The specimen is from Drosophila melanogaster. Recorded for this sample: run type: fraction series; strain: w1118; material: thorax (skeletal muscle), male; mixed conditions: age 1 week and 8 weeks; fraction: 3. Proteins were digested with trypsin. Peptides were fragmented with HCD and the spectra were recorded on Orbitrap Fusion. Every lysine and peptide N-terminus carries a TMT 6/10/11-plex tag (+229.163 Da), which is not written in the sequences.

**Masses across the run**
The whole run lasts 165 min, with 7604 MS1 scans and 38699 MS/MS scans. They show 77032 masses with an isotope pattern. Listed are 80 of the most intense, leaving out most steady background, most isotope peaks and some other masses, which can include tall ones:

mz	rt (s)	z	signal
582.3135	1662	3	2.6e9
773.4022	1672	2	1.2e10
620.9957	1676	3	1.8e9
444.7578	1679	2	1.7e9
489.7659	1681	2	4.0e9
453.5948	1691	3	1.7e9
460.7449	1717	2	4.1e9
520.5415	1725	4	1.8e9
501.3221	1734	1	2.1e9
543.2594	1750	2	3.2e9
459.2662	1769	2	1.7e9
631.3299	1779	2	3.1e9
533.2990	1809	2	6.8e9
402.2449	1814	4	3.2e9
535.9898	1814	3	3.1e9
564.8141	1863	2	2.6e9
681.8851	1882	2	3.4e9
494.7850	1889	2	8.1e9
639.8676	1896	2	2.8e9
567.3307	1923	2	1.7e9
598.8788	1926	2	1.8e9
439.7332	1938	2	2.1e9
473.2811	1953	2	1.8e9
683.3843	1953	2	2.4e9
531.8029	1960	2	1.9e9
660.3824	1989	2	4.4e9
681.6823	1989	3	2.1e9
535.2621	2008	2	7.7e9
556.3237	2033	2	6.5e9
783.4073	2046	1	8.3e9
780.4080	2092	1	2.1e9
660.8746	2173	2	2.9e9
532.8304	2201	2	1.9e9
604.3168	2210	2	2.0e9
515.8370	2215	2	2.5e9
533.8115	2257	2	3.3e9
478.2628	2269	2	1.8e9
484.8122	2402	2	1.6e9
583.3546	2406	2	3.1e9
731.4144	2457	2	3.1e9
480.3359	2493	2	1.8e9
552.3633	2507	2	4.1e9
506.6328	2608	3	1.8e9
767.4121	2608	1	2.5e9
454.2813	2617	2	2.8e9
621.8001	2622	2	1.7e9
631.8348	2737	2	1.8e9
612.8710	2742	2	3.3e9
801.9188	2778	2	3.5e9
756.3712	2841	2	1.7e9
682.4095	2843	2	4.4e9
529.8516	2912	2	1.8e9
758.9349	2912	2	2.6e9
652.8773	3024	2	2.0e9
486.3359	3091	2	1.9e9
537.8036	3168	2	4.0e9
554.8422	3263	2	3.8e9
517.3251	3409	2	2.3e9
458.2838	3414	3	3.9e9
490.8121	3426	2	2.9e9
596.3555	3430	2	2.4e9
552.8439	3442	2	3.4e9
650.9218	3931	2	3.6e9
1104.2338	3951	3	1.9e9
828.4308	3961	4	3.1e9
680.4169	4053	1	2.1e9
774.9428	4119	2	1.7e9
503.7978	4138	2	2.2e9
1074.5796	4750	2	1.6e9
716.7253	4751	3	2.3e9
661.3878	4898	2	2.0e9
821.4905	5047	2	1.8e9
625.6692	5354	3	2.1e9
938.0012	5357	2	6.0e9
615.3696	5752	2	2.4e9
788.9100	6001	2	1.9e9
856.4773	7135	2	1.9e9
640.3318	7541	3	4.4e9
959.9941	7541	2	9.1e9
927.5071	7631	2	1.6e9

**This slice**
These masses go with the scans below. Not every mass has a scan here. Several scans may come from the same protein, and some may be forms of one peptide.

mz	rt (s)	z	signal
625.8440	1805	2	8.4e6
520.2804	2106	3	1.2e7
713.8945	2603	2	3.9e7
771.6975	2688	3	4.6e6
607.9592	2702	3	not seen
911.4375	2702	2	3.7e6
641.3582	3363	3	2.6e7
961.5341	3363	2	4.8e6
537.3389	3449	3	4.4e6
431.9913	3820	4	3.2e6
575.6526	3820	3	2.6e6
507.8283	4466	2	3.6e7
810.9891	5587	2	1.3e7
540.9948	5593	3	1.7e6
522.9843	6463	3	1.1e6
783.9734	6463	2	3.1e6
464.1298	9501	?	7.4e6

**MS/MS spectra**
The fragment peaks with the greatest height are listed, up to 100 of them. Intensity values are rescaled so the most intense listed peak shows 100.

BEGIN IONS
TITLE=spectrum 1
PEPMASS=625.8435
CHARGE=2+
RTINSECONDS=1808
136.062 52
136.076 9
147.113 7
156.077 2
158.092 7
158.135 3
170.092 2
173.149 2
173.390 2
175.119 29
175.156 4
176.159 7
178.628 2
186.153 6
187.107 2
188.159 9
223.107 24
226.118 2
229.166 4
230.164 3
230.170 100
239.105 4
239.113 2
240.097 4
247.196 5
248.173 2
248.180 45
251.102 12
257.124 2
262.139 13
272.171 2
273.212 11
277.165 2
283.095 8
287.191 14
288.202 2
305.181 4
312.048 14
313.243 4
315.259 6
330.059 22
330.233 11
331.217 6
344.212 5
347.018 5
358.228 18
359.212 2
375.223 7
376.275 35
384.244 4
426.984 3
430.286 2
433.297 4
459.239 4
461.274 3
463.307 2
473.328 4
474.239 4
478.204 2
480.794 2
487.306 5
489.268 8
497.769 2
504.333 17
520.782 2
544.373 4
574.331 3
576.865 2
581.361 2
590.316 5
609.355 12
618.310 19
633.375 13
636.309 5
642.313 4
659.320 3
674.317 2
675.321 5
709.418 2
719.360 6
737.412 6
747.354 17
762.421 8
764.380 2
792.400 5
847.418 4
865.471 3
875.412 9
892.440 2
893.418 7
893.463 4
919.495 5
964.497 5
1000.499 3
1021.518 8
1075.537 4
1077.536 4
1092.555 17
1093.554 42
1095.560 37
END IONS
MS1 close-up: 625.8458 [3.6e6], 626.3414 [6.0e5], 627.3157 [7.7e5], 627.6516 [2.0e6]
Putative IDs: {"GAMEEQK": "99%"}
Fragment matches: 230.17 = whole tag; 287.19 = b1; 330.23 = a2; 358.23 = b2; 376.28 = y1; 461.27 = a3; 474.24 = y6-NH3(2+); 487.31 = y2-NH3; 489.27 = b3; 504.33 = y2; 590.32 = a4; 618.31 = b4; 633.38 = y3; 719.36 = a5; 747.35 = b5; 762.42 = y4; 847.42 = a6; 875.41 = b6; 893.46 = y5; 964.50 = y6

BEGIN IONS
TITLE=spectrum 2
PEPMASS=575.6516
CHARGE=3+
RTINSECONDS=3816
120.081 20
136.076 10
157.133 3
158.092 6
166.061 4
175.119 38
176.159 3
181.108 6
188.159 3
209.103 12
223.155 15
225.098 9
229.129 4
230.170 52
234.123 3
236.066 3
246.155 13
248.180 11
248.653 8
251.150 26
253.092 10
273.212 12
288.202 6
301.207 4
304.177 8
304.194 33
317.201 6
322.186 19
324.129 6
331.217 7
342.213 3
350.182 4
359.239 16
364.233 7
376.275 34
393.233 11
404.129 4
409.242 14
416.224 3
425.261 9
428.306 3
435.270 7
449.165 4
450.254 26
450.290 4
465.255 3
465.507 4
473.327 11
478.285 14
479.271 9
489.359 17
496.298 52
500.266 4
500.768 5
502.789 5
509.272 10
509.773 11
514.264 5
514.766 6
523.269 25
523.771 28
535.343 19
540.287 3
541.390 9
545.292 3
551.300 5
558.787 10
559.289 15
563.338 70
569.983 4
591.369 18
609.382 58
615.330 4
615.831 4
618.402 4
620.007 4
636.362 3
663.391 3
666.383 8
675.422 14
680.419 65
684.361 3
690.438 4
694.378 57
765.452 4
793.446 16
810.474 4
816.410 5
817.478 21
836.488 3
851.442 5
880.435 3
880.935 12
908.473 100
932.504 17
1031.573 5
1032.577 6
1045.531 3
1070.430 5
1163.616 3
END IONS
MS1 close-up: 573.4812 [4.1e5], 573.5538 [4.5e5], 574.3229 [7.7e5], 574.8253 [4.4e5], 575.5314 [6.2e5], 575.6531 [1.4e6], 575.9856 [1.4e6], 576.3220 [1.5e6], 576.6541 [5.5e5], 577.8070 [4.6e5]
Putative IDs: {"YGLMVDHAIHIAR": "99%"}
Fragment matches: 136.08 = imm(Y); 158.09 = y1-NH3; 175.12 = y1; 181.11 = internal HA-CO; 209.10 = internal HA; 223.16 = internal IH-CO; 225.10 = internal DH-CO; 229.13 = y2-NH3; 230.17 = whole tag; 246.16 = y2; 248.65 = y4(2+); 251.15 = internal IH; 253.09 = internal DH; 322.19 = internal HAI; 324.13 = internal DHA; 342.21 = y3-NH3; 359.24 = y3; 364.23 = internal IHI; 393.23 = b1; 409.24 = y7(2+); 435.27 = internal AIHI; 450.25 = b2; 478.29 = y4-H2O; 479.27 = y4-NH3; 496.30 = y4; 514.26 = b7-H2O(2+); 514.77 = b7-H2O(2+) 13C; 523.27 = b7(2+); 523.77 = b7(2+) 13C; 535.34 = a3; 558.79 = b8(2+); 563.34 = b3; 569.98 = prec-NH3(3+); 609.38 = y5; 615.33 = b9(2+); 615.83 = b9(2+) 13C; 663.39 = y6-NH3; 666.38 = a4; 680.42 = y6; 694.38 = b4; 765.45 = a5; 793.45 = b5; 817.48 = y7; 908.47 = b6; 932.50 = y8; 1031.57 = y9; 1045.53 = b7

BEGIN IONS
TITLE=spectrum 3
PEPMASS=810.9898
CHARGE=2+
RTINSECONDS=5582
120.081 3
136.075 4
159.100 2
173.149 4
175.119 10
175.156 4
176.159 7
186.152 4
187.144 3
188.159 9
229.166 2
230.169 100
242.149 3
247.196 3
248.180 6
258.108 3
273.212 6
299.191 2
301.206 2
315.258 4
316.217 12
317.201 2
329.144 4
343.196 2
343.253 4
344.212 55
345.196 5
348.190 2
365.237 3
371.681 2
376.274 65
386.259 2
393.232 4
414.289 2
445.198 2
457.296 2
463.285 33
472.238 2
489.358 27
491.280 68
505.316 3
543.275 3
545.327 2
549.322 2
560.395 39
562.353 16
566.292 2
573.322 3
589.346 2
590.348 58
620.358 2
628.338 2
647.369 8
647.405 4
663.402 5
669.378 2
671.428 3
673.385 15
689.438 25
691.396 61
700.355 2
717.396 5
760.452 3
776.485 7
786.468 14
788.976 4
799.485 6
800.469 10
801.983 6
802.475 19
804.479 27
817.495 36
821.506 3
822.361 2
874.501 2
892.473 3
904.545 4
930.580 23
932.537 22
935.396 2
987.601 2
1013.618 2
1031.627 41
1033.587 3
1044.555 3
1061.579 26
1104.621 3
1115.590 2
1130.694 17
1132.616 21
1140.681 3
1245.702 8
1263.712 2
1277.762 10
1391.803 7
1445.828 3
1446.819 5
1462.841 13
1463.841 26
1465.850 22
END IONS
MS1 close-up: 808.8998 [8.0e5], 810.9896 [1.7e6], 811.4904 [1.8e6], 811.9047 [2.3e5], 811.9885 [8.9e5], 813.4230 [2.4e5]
Putative IDs: {"NFVTIQEALK": "99%"}
Fragment matches: 120.08 = imm(F); 230.17 = whole tag; 242.15 = internal IQ; 258.11 = internal QE; 316.22 = a1; 329.14 = internal QEA; 343.20 = internal TIQ; 344.21 = b1; 348.19 = internal FVT; 376.27 = y1; 463.29 = a2; 472.24 = internal TIQE; 489.36 = y2; 491.28 = b2; 560.40 = y3; 562.35 = a3; 573.32 = b3-NH3; 590.35 = b3; 663.40 = a4; 671.43 = y4-H2O; 673.39 = b4-H2O; 689.44 = y4; 691.40 = b4; 776.49 = a5; 786.47 = b5-H2O; 799.49 = y5-H2O; 800.47 = y5-NH3; 801.98 = prec-H2O(2+); 802.48 = prec-NH3(2+); 804.48 = b5; 817.50 = y5; 904.55 = a6; 930.58 = y6; 932.54 = b6; 1013.62 = y7-H2O; 1031.63 = y7; 1033.59 = a7; 1044.56 = b7-NH3; 1061.58 = b7; 1104.62 = a8; 1115.59 = b8-NH3; 1130.69 = y8; 1132.62 = b8; 1245.70 = b9; 1277.76 = y9

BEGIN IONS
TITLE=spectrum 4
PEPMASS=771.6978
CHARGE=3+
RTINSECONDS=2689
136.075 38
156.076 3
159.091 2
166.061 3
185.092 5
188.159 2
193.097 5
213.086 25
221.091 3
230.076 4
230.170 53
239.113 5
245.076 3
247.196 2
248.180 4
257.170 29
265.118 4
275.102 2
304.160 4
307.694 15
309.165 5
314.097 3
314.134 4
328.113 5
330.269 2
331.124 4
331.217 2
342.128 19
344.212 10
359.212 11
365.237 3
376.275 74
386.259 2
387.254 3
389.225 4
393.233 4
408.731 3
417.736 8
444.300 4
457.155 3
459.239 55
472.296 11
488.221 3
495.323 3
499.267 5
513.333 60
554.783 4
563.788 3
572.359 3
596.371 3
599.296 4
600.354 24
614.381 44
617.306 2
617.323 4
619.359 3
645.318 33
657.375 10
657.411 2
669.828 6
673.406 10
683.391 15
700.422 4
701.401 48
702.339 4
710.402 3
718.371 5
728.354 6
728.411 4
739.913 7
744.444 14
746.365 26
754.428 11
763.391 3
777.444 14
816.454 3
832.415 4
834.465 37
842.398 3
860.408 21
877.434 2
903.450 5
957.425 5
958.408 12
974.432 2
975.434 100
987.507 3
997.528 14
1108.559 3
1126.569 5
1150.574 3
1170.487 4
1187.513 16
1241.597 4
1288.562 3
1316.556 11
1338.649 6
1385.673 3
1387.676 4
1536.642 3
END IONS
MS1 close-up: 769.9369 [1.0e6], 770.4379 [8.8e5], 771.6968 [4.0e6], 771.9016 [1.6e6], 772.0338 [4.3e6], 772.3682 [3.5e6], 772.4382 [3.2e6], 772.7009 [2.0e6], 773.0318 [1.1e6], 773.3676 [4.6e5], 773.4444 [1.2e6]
Putative IDs: {"NDWTNDPDEYGYTHK": "99%"}
Fragment matches: 136.08 = imm(Y); 159.09 = imm(W); 185.09 = internal DP-CO; 193.10 = internal YG-CO; 213.09 = internal DP; 221.09 = internal YG; 230.08 = internal ND; 230.17 = whole tag; 239.11 = internal TH; 245.08 = internal DE; 257.17 = y2(2+); 265.12 = internal YT; 307.69 = y3(2+); 328.11 = internal DPD; 331.12 = internal TND; 342.13 = internal PDE; 344.21 = b1; 376.28 = y1; 389.23 = y4(2+); 408.73 = y5-H2O(2+); 417.74 = y5(2+); 457.16 = internal DPDE; 459.24 = b2; 495.32 = y2-H2O; 499.27 = y6(2+); 513.33 = y2; 554.78 = y7-H2O(2+); 563.79 = y7(2+); 596.37 = y3-H2O; 614.38 = y3; 617.32 = a3; 645.32 = b3; 669.83 = y9(2+); 718.37 = a4; 728.35 = b4-H2O; 746.37 = b4; 777.44 = y4; 816.45 = y5-H2O; 832.42 = a5; 834.47 = y5; 842.40 = b5-H2O; 860.41 = b5; 957.43 = b6-H2O; 958.41 = b6-NH3; 975.43 = b6; 997.53 = y6; 1108.56 = y7-H2O; 1126.57 = y7; 1170.49 = b8-NH3; 1187.51 = b8; 1241.60 = y8; 1288.56 = a9; 1316.56 = b9; 1338.65 = y9; 1536.64 = b11

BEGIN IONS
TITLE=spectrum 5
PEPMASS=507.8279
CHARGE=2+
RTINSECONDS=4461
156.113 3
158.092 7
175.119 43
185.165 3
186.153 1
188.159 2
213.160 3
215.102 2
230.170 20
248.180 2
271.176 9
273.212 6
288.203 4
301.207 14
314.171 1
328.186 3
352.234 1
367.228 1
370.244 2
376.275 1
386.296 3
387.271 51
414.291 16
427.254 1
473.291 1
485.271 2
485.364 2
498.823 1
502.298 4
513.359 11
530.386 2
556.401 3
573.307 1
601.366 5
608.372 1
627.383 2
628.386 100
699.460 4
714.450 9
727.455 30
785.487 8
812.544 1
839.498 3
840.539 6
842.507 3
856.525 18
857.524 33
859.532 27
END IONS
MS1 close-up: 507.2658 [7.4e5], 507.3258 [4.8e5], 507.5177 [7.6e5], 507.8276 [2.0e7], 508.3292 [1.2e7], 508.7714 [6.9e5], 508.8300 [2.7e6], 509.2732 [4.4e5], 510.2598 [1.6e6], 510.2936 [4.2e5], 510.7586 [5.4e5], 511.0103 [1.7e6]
Putative IDs: {"ALVDVLR": "99%"}
Fragment matches: 158.09 = y1-NH3; 175.12 = y1; 185.17 = internal LV-CO; 213.16 = internal LV; 215.10 = internal VD; 230.17 = whole tag; 271.18 = y2-NH3; 273.21 = a1; 288.20 = y2; 301.21 = b1; 314.17 = internal VDV; 328.19 = internal LVD; 370.24 = y3-NH3; 386.30 = a2; 387.27 = y3; 414.29 = b2; 427.25 = internal LVDV; 485.27 = y4-NH3; 485.36 = a3; 498.82 = prec-H2O(2+); 502.30 = y4; 513.36 = b3; 601.37 = y5; 628.39 = b4; 699.46 = a5; 714.45 = y6; 727.46 = b5; 812.54 = a6; 840.54 = b6

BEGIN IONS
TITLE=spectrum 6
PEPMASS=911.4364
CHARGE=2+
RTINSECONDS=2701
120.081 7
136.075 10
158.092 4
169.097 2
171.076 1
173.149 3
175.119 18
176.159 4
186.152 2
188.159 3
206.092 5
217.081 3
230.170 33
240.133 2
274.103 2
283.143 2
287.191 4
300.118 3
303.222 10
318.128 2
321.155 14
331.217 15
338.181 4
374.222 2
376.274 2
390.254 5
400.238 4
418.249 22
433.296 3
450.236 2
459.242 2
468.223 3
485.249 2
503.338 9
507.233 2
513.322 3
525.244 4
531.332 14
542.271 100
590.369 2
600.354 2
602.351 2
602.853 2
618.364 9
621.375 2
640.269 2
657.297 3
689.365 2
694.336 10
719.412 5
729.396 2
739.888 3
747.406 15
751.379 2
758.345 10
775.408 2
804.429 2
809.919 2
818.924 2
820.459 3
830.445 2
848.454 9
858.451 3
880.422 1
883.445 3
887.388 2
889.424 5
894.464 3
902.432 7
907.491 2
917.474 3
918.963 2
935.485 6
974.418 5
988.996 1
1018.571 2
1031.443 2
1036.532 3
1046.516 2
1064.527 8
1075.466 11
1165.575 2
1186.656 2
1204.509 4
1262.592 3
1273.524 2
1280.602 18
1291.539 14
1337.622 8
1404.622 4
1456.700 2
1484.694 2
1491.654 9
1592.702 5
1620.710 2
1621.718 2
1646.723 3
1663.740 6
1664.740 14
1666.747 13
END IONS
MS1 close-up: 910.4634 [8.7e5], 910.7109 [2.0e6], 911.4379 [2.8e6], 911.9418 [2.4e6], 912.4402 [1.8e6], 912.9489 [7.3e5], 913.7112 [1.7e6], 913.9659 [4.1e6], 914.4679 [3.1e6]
Putative IDs: {"TSISETSETDGFYR": "99%"}
Fragment matches: 120.08 = imm(F); 136.08 = imm(Y); 158.09 = y1-NH3; 175.12 = y1; 217.08 = internal SE; 230.17 = whole tag; 274.10 = internal TDG; 300.12 = internal SET-H2O; 303.22 = a1; 318.13 = internal SET; 321.16 = y2-NH3; 331.22 = b1; 338.18 = y2; 390.25 = a2; 400.24 = b2-H2O; 418.25 = b2; 468.22 = y3-NH3; 485.25 = y3; 503.34 = a3; 513.32 = b3-H2O; 525.24 = y4-NH3; 531.33 = b3; 542.27 = y4; 590.37 = a4; 600.35 = b4-H2O; 618.36 = b4; 640.27 = y5-NH3; 657.30 = y5; 719.41 = a5; 729.40 = b5-H2O; 747.41 = b5; 758.35 = y6; 820.46 = a6; 830.45 = b6-H2O; 848.45 = b6; 887.39 = y7; 902.43 = prec-H2O(2+); 907.49 = a7; 917.47 = b7-H2O; 935.49 = b7; 974.42 = y8; 1036.53 = a8; 1046.52 = b8-H2O; 1064.53 = b8; 1075.47 = y9; 1165.58 = b9; 1204.51 = y10; 1262.59 = b10-H2O; 1273.52 = y11-H2O; 1280.60 = b10; 1291.54 = y11; 1337.62 = b11; 1404.62 = y12; 1456.70 = a12; 1484.69 = b12; 1491.65 = y13

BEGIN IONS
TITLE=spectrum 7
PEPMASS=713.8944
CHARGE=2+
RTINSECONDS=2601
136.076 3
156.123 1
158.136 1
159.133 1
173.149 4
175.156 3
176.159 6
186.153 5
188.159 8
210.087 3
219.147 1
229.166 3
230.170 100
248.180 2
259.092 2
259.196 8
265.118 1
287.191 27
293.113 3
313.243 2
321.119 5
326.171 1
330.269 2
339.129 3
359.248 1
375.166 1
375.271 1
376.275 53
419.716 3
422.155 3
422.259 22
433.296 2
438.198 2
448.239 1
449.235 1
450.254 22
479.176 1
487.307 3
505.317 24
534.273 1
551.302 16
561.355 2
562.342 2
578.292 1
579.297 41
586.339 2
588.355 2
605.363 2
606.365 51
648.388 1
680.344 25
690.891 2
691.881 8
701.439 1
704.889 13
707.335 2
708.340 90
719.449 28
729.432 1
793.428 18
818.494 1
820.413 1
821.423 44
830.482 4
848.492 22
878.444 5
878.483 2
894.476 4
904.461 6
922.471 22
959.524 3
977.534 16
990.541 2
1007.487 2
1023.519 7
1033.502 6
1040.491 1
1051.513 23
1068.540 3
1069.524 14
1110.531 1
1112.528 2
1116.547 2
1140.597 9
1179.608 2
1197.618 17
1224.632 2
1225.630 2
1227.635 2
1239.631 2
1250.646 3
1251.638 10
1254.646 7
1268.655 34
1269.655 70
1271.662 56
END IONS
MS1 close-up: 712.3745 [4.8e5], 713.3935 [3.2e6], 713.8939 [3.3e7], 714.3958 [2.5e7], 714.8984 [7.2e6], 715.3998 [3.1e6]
Putative IDs: {"GYEEITEK": "99%"}
Fragment matches: 136.08 = imm(Y); 230.17 = whole tag; 259.09 = internal EE; 259.20 = a1; 265.12 = internal YE-CO; 287.19 = b1; 293.11 = internal YE; 359.25 = y1-NH3; 376.28 = y1; 422.16 = internal YEE; 422.26 = a2; 450.25 = b2; 487.31 = y2-H2O; 505.32 = y2; 551.30 = a3; 579.30 = b3; 588.36 = y3-H2O; 606.37 = y3; 680.34 = a4; 701.44 = y4-H2O; 704.89 = prec-H2O(2+); 708.34 = b4; 719.45 = y4; 793.43 = a5; 821.42 = b5; 830.48 = y5-H2O; 848.49 = y5; 894.48 = a6; 904.46 = b6-H2O; 922.47 = b6; 959.52 = y6-H2O; 977.53 = y6; 1023.52 = a7; 1033.50 = b7-H2O; 1051.51 = b7; 1140.60 = y7

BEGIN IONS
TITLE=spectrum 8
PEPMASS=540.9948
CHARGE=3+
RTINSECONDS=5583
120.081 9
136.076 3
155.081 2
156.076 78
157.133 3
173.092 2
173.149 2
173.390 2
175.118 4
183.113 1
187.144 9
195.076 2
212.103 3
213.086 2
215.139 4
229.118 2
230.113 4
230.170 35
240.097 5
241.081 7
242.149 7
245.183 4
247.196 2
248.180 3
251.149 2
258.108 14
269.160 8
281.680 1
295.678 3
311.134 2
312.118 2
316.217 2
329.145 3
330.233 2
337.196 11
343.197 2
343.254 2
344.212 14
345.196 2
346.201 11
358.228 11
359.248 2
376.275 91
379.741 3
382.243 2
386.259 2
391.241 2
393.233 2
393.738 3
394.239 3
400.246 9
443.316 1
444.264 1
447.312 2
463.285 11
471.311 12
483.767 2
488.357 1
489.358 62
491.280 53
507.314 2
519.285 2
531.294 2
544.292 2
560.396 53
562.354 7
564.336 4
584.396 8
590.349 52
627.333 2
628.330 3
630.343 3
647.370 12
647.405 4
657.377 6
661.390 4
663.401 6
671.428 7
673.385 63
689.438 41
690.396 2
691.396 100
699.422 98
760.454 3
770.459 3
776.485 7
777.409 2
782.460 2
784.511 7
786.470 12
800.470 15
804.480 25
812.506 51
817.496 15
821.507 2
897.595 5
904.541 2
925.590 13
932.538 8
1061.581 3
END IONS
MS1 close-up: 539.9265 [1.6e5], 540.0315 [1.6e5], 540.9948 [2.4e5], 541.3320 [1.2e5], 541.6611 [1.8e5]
Same neutral mass as scan 3, in a different charge state and at about the same time. Shared peaks include scan 3's b5, b6, b7, y1, y2, y3, y4 and y5.
Putative IDs: {"NFVTIQEALK": "99%"}
Fragment matches: 120.08 = imm(F); 187.14 = internal TI-CO; 215.14 = internal TI; 230.11 = internal QE-CO; 230.17 = whole tag; 240.10 = internal QE-H2O; 242.15 = internal IQ; 245.18 = y2(2+); 258.11 = internal QE; 311.13 = internal QEA-H2O; 316.22 = a1; 329.15 = internal QEA; 343.20 = internal TIQ; 344.21 = b1; 359.25 = y1-NH3; 376.28 = y1; 400.25 = y5-H2O(2+); 463.29 = a2; 489.36 = y2; 491.28 = b2; 507.31 = y7-H2O(2+); 560.40 = y3; 562.35 = a3; 590.35 = b3; 663.40 = a4; 671.43 = y4-H2O; 673.39 = b4-H2O; 689.44 = y4; 691.40 = b4; 776.49 = a5; 786.47 = b5-H2O; 800.47 = y5-NH3; 804.48 = b5; 817.50 = y5; 904.54 = a6; 932.54 = b6; 1061.58 = b7

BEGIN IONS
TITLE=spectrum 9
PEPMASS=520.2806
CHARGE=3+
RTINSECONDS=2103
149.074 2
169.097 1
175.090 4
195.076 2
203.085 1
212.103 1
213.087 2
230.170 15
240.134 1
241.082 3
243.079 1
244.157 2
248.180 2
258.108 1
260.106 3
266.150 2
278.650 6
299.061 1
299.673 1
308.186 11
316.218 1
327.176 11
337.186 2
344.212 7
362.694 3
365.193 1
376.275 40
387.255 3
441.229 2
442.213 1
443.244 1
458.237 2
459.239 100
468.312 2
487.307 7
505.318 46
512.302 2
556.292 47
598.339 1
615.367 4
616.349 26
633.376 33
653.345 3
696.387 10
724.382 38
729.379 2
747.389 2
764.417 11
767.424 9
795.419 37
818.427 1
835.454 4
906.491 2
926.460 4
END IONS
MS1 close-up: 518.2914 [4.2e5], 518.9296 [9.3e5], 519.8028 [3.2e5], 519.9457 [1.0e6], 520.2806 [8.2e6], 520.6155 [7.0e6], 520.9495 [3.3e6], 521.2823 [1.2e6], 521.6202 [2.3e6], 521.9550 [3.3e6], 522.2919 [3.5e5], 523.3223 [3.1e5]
Putative IDs: {"NDPPAAMQEK": "99%"}
Fragment matches: 169.10 = internal PA; 175.09 = internal AM-CO; 203.09 = internal AM; 213.09 = internal DP; 230.17 = whole tag; 240.13 = internal PAA; 244.16 = y2-H2O(2+); 258.11 = internal QE; 260.11 = internal MQ; 266.15 = internal PPA; 308.19 = y3-H2O(2+); 316.22 = a1; 337.19 = internal PPAA; 344.21 = b1; 376.28 = y1; 441.23 = b2-H2O; 442.21 = b2-NH3; 459.24 = b2; 487.31 = y2-H2O; 505.32 = y2; 556.29 = b3; 615.37 = y3-H2O; 616.35 = y3-NH3; 633.38 = y3; 653.35 = b4; 696.39 = a5; 724.38 = b5; 747.39 = y4-NH3; 764.42 = y4; 767.42 = a6; 795.42 = b6; 818.43 = y5-NH3; 835.45 = y5; 906.49 = y6; 926.46 = b7

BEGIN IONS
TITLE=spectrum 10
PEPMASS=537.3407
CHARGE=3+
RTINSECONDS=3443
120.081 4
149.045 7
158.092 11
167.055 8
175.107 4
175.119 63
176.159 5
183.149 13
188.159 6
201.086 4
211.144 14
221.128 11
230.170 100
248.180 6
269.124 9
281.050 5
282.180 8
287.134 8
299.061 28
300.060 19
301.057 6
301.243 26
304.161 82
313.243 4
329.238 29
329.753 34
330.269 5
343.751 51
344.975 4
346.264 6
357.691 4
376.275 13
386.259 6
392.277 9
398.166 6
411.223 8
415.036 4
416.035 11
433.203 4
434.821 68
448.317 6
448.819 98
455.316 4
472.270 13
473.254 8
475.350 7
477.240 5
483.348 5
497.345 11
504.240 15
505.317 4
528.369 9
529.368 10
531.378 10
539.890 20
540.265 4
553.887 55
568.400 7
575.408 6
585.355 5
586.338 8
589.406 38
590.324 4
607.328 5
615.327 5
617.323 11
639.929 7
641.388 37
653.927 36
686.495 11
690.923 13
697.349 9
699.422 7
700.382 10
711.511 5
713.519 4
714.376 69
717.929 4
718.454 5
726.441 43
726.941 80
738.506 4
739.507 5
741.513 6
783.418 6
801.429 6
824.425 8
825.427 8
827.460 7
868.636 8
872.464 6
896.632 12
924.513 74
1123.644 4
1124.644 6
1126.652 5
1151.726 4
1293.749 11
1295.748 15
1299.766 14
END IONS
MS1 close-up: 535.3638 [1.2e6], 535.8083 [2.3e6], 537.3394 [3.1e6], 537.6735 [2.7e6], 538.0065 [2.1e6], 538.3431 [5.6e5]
Putative IDs: {"VKPLPLAEER": "99%"}
Fragment matches: 158.09 = y1-NH3; 175.12 = y1; 183.15 = internal PL-CO; 201.09 = internal AE; 211.14 = internal PL; 230.17 = whole tag; 282.18 = internal PLA; 287.13 = y2-NH3; 301.24 = a1; 304.16 = y2; 329.24 = b1; 343.75 = b2(2+); 357.69 = y6(2+); 392.28 = b3(2+); 411.22 = internal PLAE; 433.20 = y3; 448.82 = b4(2+); 455.32 = internal KP; 497.35 = b5(2+); 504.24 = y4; 540.27 = internal PLAEE; 553.89 = b6(2+); 568.40 = internal KPL; 589.41 = b7(2+); 617.32 = y5; 641.39 = y9(2+); 653.93 = b8(2+); 686.50 = b2; 697.35 = y6-NH3; 714.38 = y6; 718.45 = b9(2+); 827.46 = y7; 868.64 = a4; 896.63 = b4; 924.51 = y8

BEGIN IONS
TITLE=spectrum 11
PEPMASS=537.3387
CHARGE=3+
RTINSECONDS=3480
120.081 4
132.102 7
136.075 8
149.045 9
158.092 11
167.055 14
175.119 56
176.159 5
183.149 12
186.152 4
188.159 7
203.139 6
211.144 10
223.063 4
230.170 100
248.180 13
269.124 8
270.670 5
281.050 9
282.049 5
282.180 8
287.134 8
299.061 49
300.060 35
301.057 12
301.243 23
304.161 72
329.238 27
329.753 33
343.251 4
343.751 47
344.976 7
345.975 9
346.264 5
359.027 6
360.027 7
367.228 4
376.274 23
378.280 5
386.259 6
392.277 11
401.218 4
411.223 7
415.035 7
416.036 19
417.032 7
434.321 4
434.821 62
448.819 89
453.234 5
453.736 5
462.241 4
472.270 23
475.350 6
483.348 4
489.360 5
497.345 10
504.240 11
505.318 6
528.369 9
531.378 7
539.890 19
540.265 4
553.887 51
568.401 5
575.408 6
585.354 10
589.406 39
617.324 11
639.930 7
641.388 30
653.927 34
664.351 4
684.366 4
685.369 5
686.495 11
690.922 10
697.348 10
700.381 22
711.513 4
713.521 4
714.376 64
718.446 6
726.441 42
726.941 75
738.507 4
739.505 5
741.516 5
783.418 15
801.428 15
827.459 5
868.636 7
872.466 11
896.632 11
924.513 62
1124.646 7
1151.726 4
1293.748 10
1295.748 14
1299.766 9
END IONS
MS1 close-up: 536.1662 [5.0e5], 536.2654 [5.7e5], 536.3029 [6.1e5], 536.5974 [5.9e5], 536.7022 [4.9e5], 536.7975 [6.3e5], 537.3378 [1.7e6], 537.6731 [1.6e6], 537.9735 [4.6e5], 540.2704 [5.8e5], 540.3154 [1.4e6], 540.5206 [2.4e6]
Same precursor as scan 10. Shared peaks include scan 10's y1, y2, y4, y5, y6, y7, y8 and y9(2+).
Putative IDs: {"VKPLPLAEER": "99%"}
Fragment matches: 158.09 = y1-NH3; 175.12 = y1; 183.15 = internal PL-CO; 211.14 = internal PL; 230.17 = whole tag; 282.18 = internal PLA; 287.13 = y2-NH3; 301.24 = a1; 304.16 = y2; 329.24 = b1; 343.75 = b2(2+); 392.28 = b3(2+); 411.22 = internal PLAE; 448.82 = b4(2+); 497.35 = b5(2+); 504.24 = y4; 540.27 = internal PLAEE; 553.89 = b6(2+); 568.40 = internal KPL; 589.41 = b7(2+); 617.32 = y5; 641.39 = y9(2+); 653.93 = b8(2+); 686.50 = b2; 697.35 = y6-NH3; 714.38 = y6; 718.45 = b9(2+); 827.46 = y7; 868.64 = a4; 896.63 = b4; 924.51 = y8

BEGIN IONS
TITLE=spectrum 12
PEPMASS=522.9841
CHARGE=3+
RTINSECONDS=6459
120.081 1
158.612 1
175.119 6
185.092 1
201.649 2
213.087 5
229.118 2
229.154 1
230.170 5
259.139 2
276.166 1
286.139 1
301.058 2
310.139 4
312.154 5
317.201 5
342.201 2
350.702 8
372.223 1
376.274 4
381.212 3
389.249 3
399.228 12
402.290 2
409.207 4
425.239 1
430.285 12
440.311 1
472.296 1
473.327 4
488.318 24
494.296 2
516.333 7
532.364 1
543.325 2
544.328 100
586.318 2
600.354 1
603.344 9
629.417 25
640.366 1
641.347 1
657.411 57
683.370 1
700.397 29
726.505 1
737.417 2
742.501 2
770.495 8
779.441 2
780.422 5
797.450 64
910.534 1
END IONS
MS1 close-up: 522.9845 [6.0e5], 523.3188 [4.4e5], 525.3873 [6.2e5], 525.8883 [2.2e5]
Putative IDs: {"SLNILPPDVLTR": "99%"}
Fragment matches: 175.12 = y1; 185.09 = internal PD-CO; 213.09 = internal PD; 230.17 = whole tag; 259.14 = y2-NH3; 276.17 = y2; 310.14 = internal PPD; 312.15 = internal PDV; 317.20 = b1; 350.70 = y6(2+); 372.22 = y3-NH3; 389.25 = y3; 399.23 = y7(2+); 402.29 = a2; 409.21 = internal PPDV; 425.24 = internal PDVL; 430.29 = b2; 488.32 = y4; 516.33 = a3; 544.33 = b3; 586.32 = y5-NH3; 603.34 = y5; 629.42 = a4; 657.41 = b4; 683.37 = y6-NH3; 700.40 = y6; 742.50 = a5; 770.50 = b5; 779.44 = y7-H2O; 780.42 = y7-NH3; 797.45 = y7; 910.53 = y8

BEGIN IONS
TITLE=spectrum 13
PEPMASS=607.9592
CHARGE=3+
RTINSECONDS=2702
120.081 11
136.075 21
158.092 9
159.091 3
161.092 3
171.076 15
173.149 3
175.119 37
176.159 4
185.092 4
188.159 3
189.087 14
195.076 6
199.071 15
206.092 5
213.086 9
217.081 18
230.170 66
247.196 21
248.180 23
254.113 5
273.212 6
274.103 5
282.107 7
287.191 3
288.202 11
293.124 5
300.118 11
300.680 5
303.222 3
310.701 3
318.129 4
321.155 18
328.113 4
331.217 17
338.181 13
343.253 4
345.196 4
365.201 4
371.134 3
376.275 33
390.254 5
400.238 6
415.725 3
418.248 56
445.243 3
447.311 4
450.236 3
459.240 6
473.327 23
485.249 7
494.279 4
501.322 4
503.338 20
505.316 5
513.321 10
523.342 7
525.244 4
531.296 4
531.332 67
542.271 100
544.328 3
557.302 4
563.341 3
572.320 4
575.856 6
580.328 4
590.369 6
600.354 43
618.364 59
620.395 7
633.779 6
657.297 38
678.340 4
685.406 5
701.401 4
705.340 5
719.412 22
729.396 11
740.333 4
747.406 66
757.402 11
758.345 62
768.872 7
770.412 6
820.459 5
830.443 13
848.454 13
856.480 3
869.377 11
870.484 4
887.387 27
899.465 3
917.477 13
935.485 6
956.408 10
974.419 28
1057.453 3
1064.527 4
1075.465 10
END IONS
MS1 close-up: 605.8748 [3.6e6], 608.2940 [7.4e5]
The same neutral mass as scan 6, at another charge and at about the same time. Recurring here: that scan's y2, y3, y4, y5, y6, y7, y8 and y9.
Putative IDs: {"TSISETSETDGFYR": "99%"}
Fragment matches: 120.08 = imm(F); 136.08 = imm(Y); 158.09 = y1-NH3; 161.09 = internal TS-CO; 171.08 = internal TS-H2O; 175.12 = y1; 189.09 = internal TS; 199.07 = internal SE-H2O; 217.08 = internal SE; 230.17 = whole tag; 274.10 = internal TDG; 300.12 = internal SET-H2O; 303.22 = a1; 318.13 = internal SET; 321.16 = y2-NH3; 331.22 = b1; 338.18 = y2; 390.25 = a2; 400.24 = b2-H2O; 418.25 = b2; 485.25 = y3; 503.34 = a3; 513.32 = b3-H2O; 525.24 = y4-NH3; 531.33 = b3; 542.27 = y4; 590.37 = a4; 600.35 = b4-H2O; 618.36 = b4; 657.30 = y5; 719.41 = a5; 729.40 = b5-H2O; 740.33 = y6-H2O; 747.41 = b5; 758.35 = y6; 820.46 = a6; 830.44 = b6-H2O; 848.45 = b6; 869.38 = y7-H2O; 887.39 = y7; 917.48 = b7-H2O; 935.49 = b7; 956.41 = y8-H2O; 974.42 = y8; 1057.45 = y9-H2O; 1064.53 = b8; 1075.47 = y9

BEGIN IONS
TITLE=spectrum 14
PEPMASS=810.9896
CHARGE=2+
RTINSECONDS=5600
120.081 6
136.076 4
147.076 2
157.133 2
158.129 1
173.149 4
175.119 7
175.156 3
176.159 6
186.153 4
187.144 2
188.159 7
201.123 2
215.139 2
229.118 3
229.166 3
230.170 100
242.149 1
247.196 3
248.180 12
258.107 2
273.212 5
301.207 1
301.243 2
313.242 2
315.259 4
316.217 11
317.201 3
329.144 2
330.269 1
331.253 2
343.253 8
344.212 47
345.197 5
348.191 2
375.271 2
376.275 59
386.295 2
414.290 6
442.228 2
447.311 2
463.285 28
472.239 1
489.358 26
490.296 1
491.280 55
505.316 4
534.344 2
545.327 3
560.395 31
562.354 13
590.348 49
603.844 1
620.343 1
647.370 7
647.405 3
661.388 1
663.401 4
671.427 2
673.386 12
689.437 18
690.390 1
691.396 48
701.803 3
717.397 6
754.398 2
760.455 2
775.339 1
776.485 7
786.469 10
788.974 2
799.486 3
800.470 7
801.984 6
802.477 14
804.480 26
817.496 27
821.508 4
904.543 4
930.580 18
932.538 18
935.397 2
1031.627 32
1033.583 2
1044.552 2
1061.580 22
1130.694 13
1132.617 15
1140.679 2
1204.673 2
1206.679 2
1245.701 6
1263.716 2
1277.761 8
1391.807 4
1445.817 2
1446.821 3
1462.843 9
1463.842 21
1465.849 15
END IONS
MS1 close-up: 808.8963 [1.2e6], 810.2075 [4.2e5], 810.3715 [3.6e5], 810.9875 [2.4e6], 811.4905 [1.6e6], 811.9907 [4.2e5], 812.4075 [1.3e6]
The same precursor as scan 3 and at about the same time. Shared peaks include that scan's y2, y3, y4, y5, y6, y7, y8 and y9.
Putative IDs: {"NFVTIQEALK": "99%"}
Fragment matches: 120.08 = imm(F); 187.14 = internal TI-CO; 201.12 = internal VT; 215.14 = internal TI; 230.17 = whole tag; 242.15 = internal IQ; 258.11 = internal QE; 316.22 = a1; 329.14 = internal QEA; 344.21 = b1; 348.19 = internal FVT; 376.28 = y1; 442.23 = internal IQEA; 463.29 = a2; 472.24 = internal TIQE; 489.36 = y2; 491.28 = b2; 560.40 = y3; 562.35 = a3; 590.35 = b3; 663.40 = a4; 671.43 = y4-H2O; 673.39 = b4-H2O; 689.44 = y4; 691.40 = b4; 776.49 = a5; 786.47 = b5-H2O; 799.49 = y5-H2O; 800.47 = y5-NH3; 801.98 = prec-H2O(2+); 802.48 = prec-NH3(2+); 804.48 = b5; 817.50 = y5; 904.54 = a6; 930.58 = y6; 932.54 = b6; 1031.63 = y7; 1033.58 = a7; 1044.55 = b7-NH3; 1061.58 = b7; 1130.69 = y8; 1132.62 = b8; 1245.70 = b9; 1277.76 = y9

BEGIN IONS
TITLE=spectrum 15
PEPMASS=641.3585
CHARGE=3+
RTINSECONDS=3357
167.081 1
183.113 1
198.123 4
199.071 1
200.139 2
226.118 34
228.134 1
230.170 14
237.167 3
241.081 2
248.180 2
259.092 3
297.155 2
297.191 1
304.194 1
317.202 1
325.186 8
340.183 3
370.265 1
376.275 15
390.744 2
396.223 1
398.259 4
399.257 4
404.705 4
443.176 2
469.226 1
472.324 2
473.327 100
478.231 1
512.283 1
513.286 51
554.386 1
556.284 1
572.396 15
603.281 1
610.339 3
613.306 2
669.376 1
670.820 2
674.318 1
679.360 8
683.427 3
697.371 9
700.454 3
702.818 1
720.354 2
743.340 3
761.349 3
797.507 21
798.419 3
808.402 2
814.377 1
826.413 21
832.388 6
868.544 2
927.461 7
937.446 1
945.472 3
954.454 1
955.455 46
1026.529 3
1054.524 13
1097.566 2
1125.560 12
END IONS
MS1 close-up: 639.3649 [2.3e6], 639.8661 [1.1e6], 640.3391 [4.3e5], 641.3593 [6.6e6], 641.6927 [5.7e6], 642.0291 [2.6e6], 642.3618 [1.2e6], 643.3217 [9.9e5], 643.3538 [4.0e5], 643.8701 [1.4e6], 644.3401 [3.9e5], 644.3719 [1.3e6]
Putative IDs: {"PADPSEEVAPQVPK": "99%"}
Fragment matches: 198.12 = internal PQ-CO; 200.14 = internal QV-CO; 226.12 = internal PQ; 228.13 = internal QV; 230.17 = whole tag; 237.17 = y2(2+); 241.08 = internal EE-H2O; 259.09 = internal EE; 297.16 = internal APQ; 325.19 = internal PQV; 370.27 = a2; 376.28 = y1; 390.74 = y5-NH3(2+); 396.22 = internal VAPQ; 398.26 = b2; 399.26 = y5(2+); 443.18 = internal PSEE; 473.33 = y2; 513.29 = b3; 554.39 = y3-H2O; 572.40 = y3; 610.34 = b4; 669.38 = a5; 679.36 = b5-H2O; 683.43 = y4-NH3; 697.37 = b5; 700.45 = y4; 797.51 = y5; 798.42 = y13(2+); 808.40 = b6-H2O; 826.41 = b6; 868.54 = y6; 927.46 = a7; 937.45 = b7-H2O; 955.46 = b7; 1026.53 = a8; 1054.52 = b8; 1097.57 = a9; 1125.56 = b9

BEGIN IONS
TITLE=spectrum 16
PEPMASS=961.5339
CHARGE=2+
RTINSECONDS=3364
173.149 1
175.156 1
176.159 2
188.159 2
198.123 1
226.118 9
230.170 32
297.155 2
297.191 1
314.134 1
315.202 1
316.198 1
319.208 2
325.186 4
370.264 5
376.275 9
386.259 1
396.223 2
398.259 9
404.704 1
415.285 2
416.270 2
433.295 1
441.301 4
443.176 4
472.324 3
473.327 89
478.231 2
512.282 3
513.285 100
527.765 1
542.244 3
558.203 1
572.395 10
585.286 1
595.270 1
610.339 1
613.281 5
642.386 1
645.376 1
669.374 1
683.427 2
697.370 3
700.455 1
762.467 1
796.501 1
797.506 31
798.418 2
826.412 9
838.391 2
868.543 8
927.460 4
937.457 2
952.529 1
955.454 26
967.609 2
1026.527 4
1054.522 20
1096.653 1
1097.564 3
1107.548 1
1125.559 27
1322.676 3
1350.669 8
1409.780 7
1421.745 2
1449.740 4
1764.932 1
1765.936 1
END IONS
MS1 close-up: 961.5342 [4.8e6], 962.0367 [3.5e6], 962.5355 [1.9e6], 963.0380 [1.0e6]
The same neutral mass as scan 15, at another charge and at about the same time. The peaks in common include that scan's b9, y1, y2, y3, y4, y5, y6 and y13(2+).
Putative IDs: {"PADPSEEVAPQVPK": "99%"}
Fragment matches: 198.12 = internal PQ-CO; 226.12 = internal PQ; 230.17 = whole tag; 297.16 = internal APQ; 314.13 = internal PSE; 325.19 = internal PQV; 370.26 = a2; 376.28 = y1; 396.22 = internal VAPQ; 398.26 = b2; 443.18 = internal PSEE; 473.33 = y2; 513.29 = b3; 542.24 = internal PSEEV; 572.40 = y3; 610.34 = b4; 613.28 = internal PSEEVA; 669.37 = a5; 683.43 = y4-NH3; 697.37 = b5; 700.46 = y4; 797.51 = y5; 798.42 = y13(2+); 826.41 = b6; 868.54 = y6; 927.46 = a7; 952.53 = prec-H2O(2+); 955.45 = b7; 967.61 = y7; 1026.53 = a8; 1054.52 = b8; 1096.65 = y8; 1097.56 = a9; 1107.55 = b9-H2O; 1125.56 = b9; 1322.68 = a11; 1350.67 = b11; 1409.78 = y11; 1421.75 = a12; 1449.74 = b12

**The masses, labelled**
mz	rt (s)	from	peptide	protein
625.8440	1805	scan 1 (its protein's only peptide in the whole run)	GAMEEQK	Abp1 (rests on one peptide)
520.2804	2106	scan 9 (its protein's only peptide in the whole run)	NDPPAAMQEK	DmTOM1 (rests on one peptide)
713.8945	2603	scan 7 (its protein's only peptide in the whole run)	GYEEITEK	RE13429p (Q8IGW2) (rests on one peptide)
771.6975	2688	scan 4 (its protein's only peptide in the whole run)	NDWTNDPDEYGYTHK	Mal-A4 (rests on one peptide)
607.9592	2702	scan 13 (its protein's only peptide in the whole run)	TSISETSETDGFYR	Pk92B-RC (rests on one peptide)
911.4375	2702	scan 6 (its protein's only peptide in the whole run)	TSISETSETDGFYR	Pk92B-RC (rests on one peptide)
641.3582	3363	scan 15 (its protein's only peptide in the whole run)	PADPSEEVAPQVPK	Snap25 (rests on one peptide)
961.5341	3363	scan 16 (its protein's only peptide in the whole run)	PADPSEEVAPQVPK	Snap25 (rests on one peptide)
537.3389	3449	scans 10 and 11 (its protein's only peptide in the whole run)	VKPLPLAEER	GM02445p (Q9VXQ8) (rests on one peptide)
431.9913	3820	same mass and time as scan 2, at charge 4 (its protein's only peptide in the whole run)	YGLMVDHAIHIAR	LP10922p (Q9VPH6) (rests on one peptide)
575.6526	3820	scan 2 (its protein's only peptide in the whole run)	YGLMVDHAIHIAR	LP10922p (Q9VPH6) (rests on one peptide)
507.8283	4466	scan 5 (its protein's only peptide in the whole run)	ALVDVLR	Rm62 (rests on one peptide)
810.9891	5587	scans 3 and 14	NFVTIQEALK	CysRS
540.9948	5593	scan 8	NFVTIQEALK	CysRS
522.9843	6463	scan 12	SLNILPPDVLTR	CysRS
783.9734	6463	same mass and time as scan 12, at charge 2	SLNILPPDVLTR	CysRS
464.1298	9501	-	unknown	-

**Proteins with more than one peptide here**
- Scans 3, 8, 12 and 14: 2 peptides of Cysteine--tRNA ligase, cytoplasmic (CysRS, Q7KN90). These scans cover residues 221-232 and 405-414 of its 741 residues.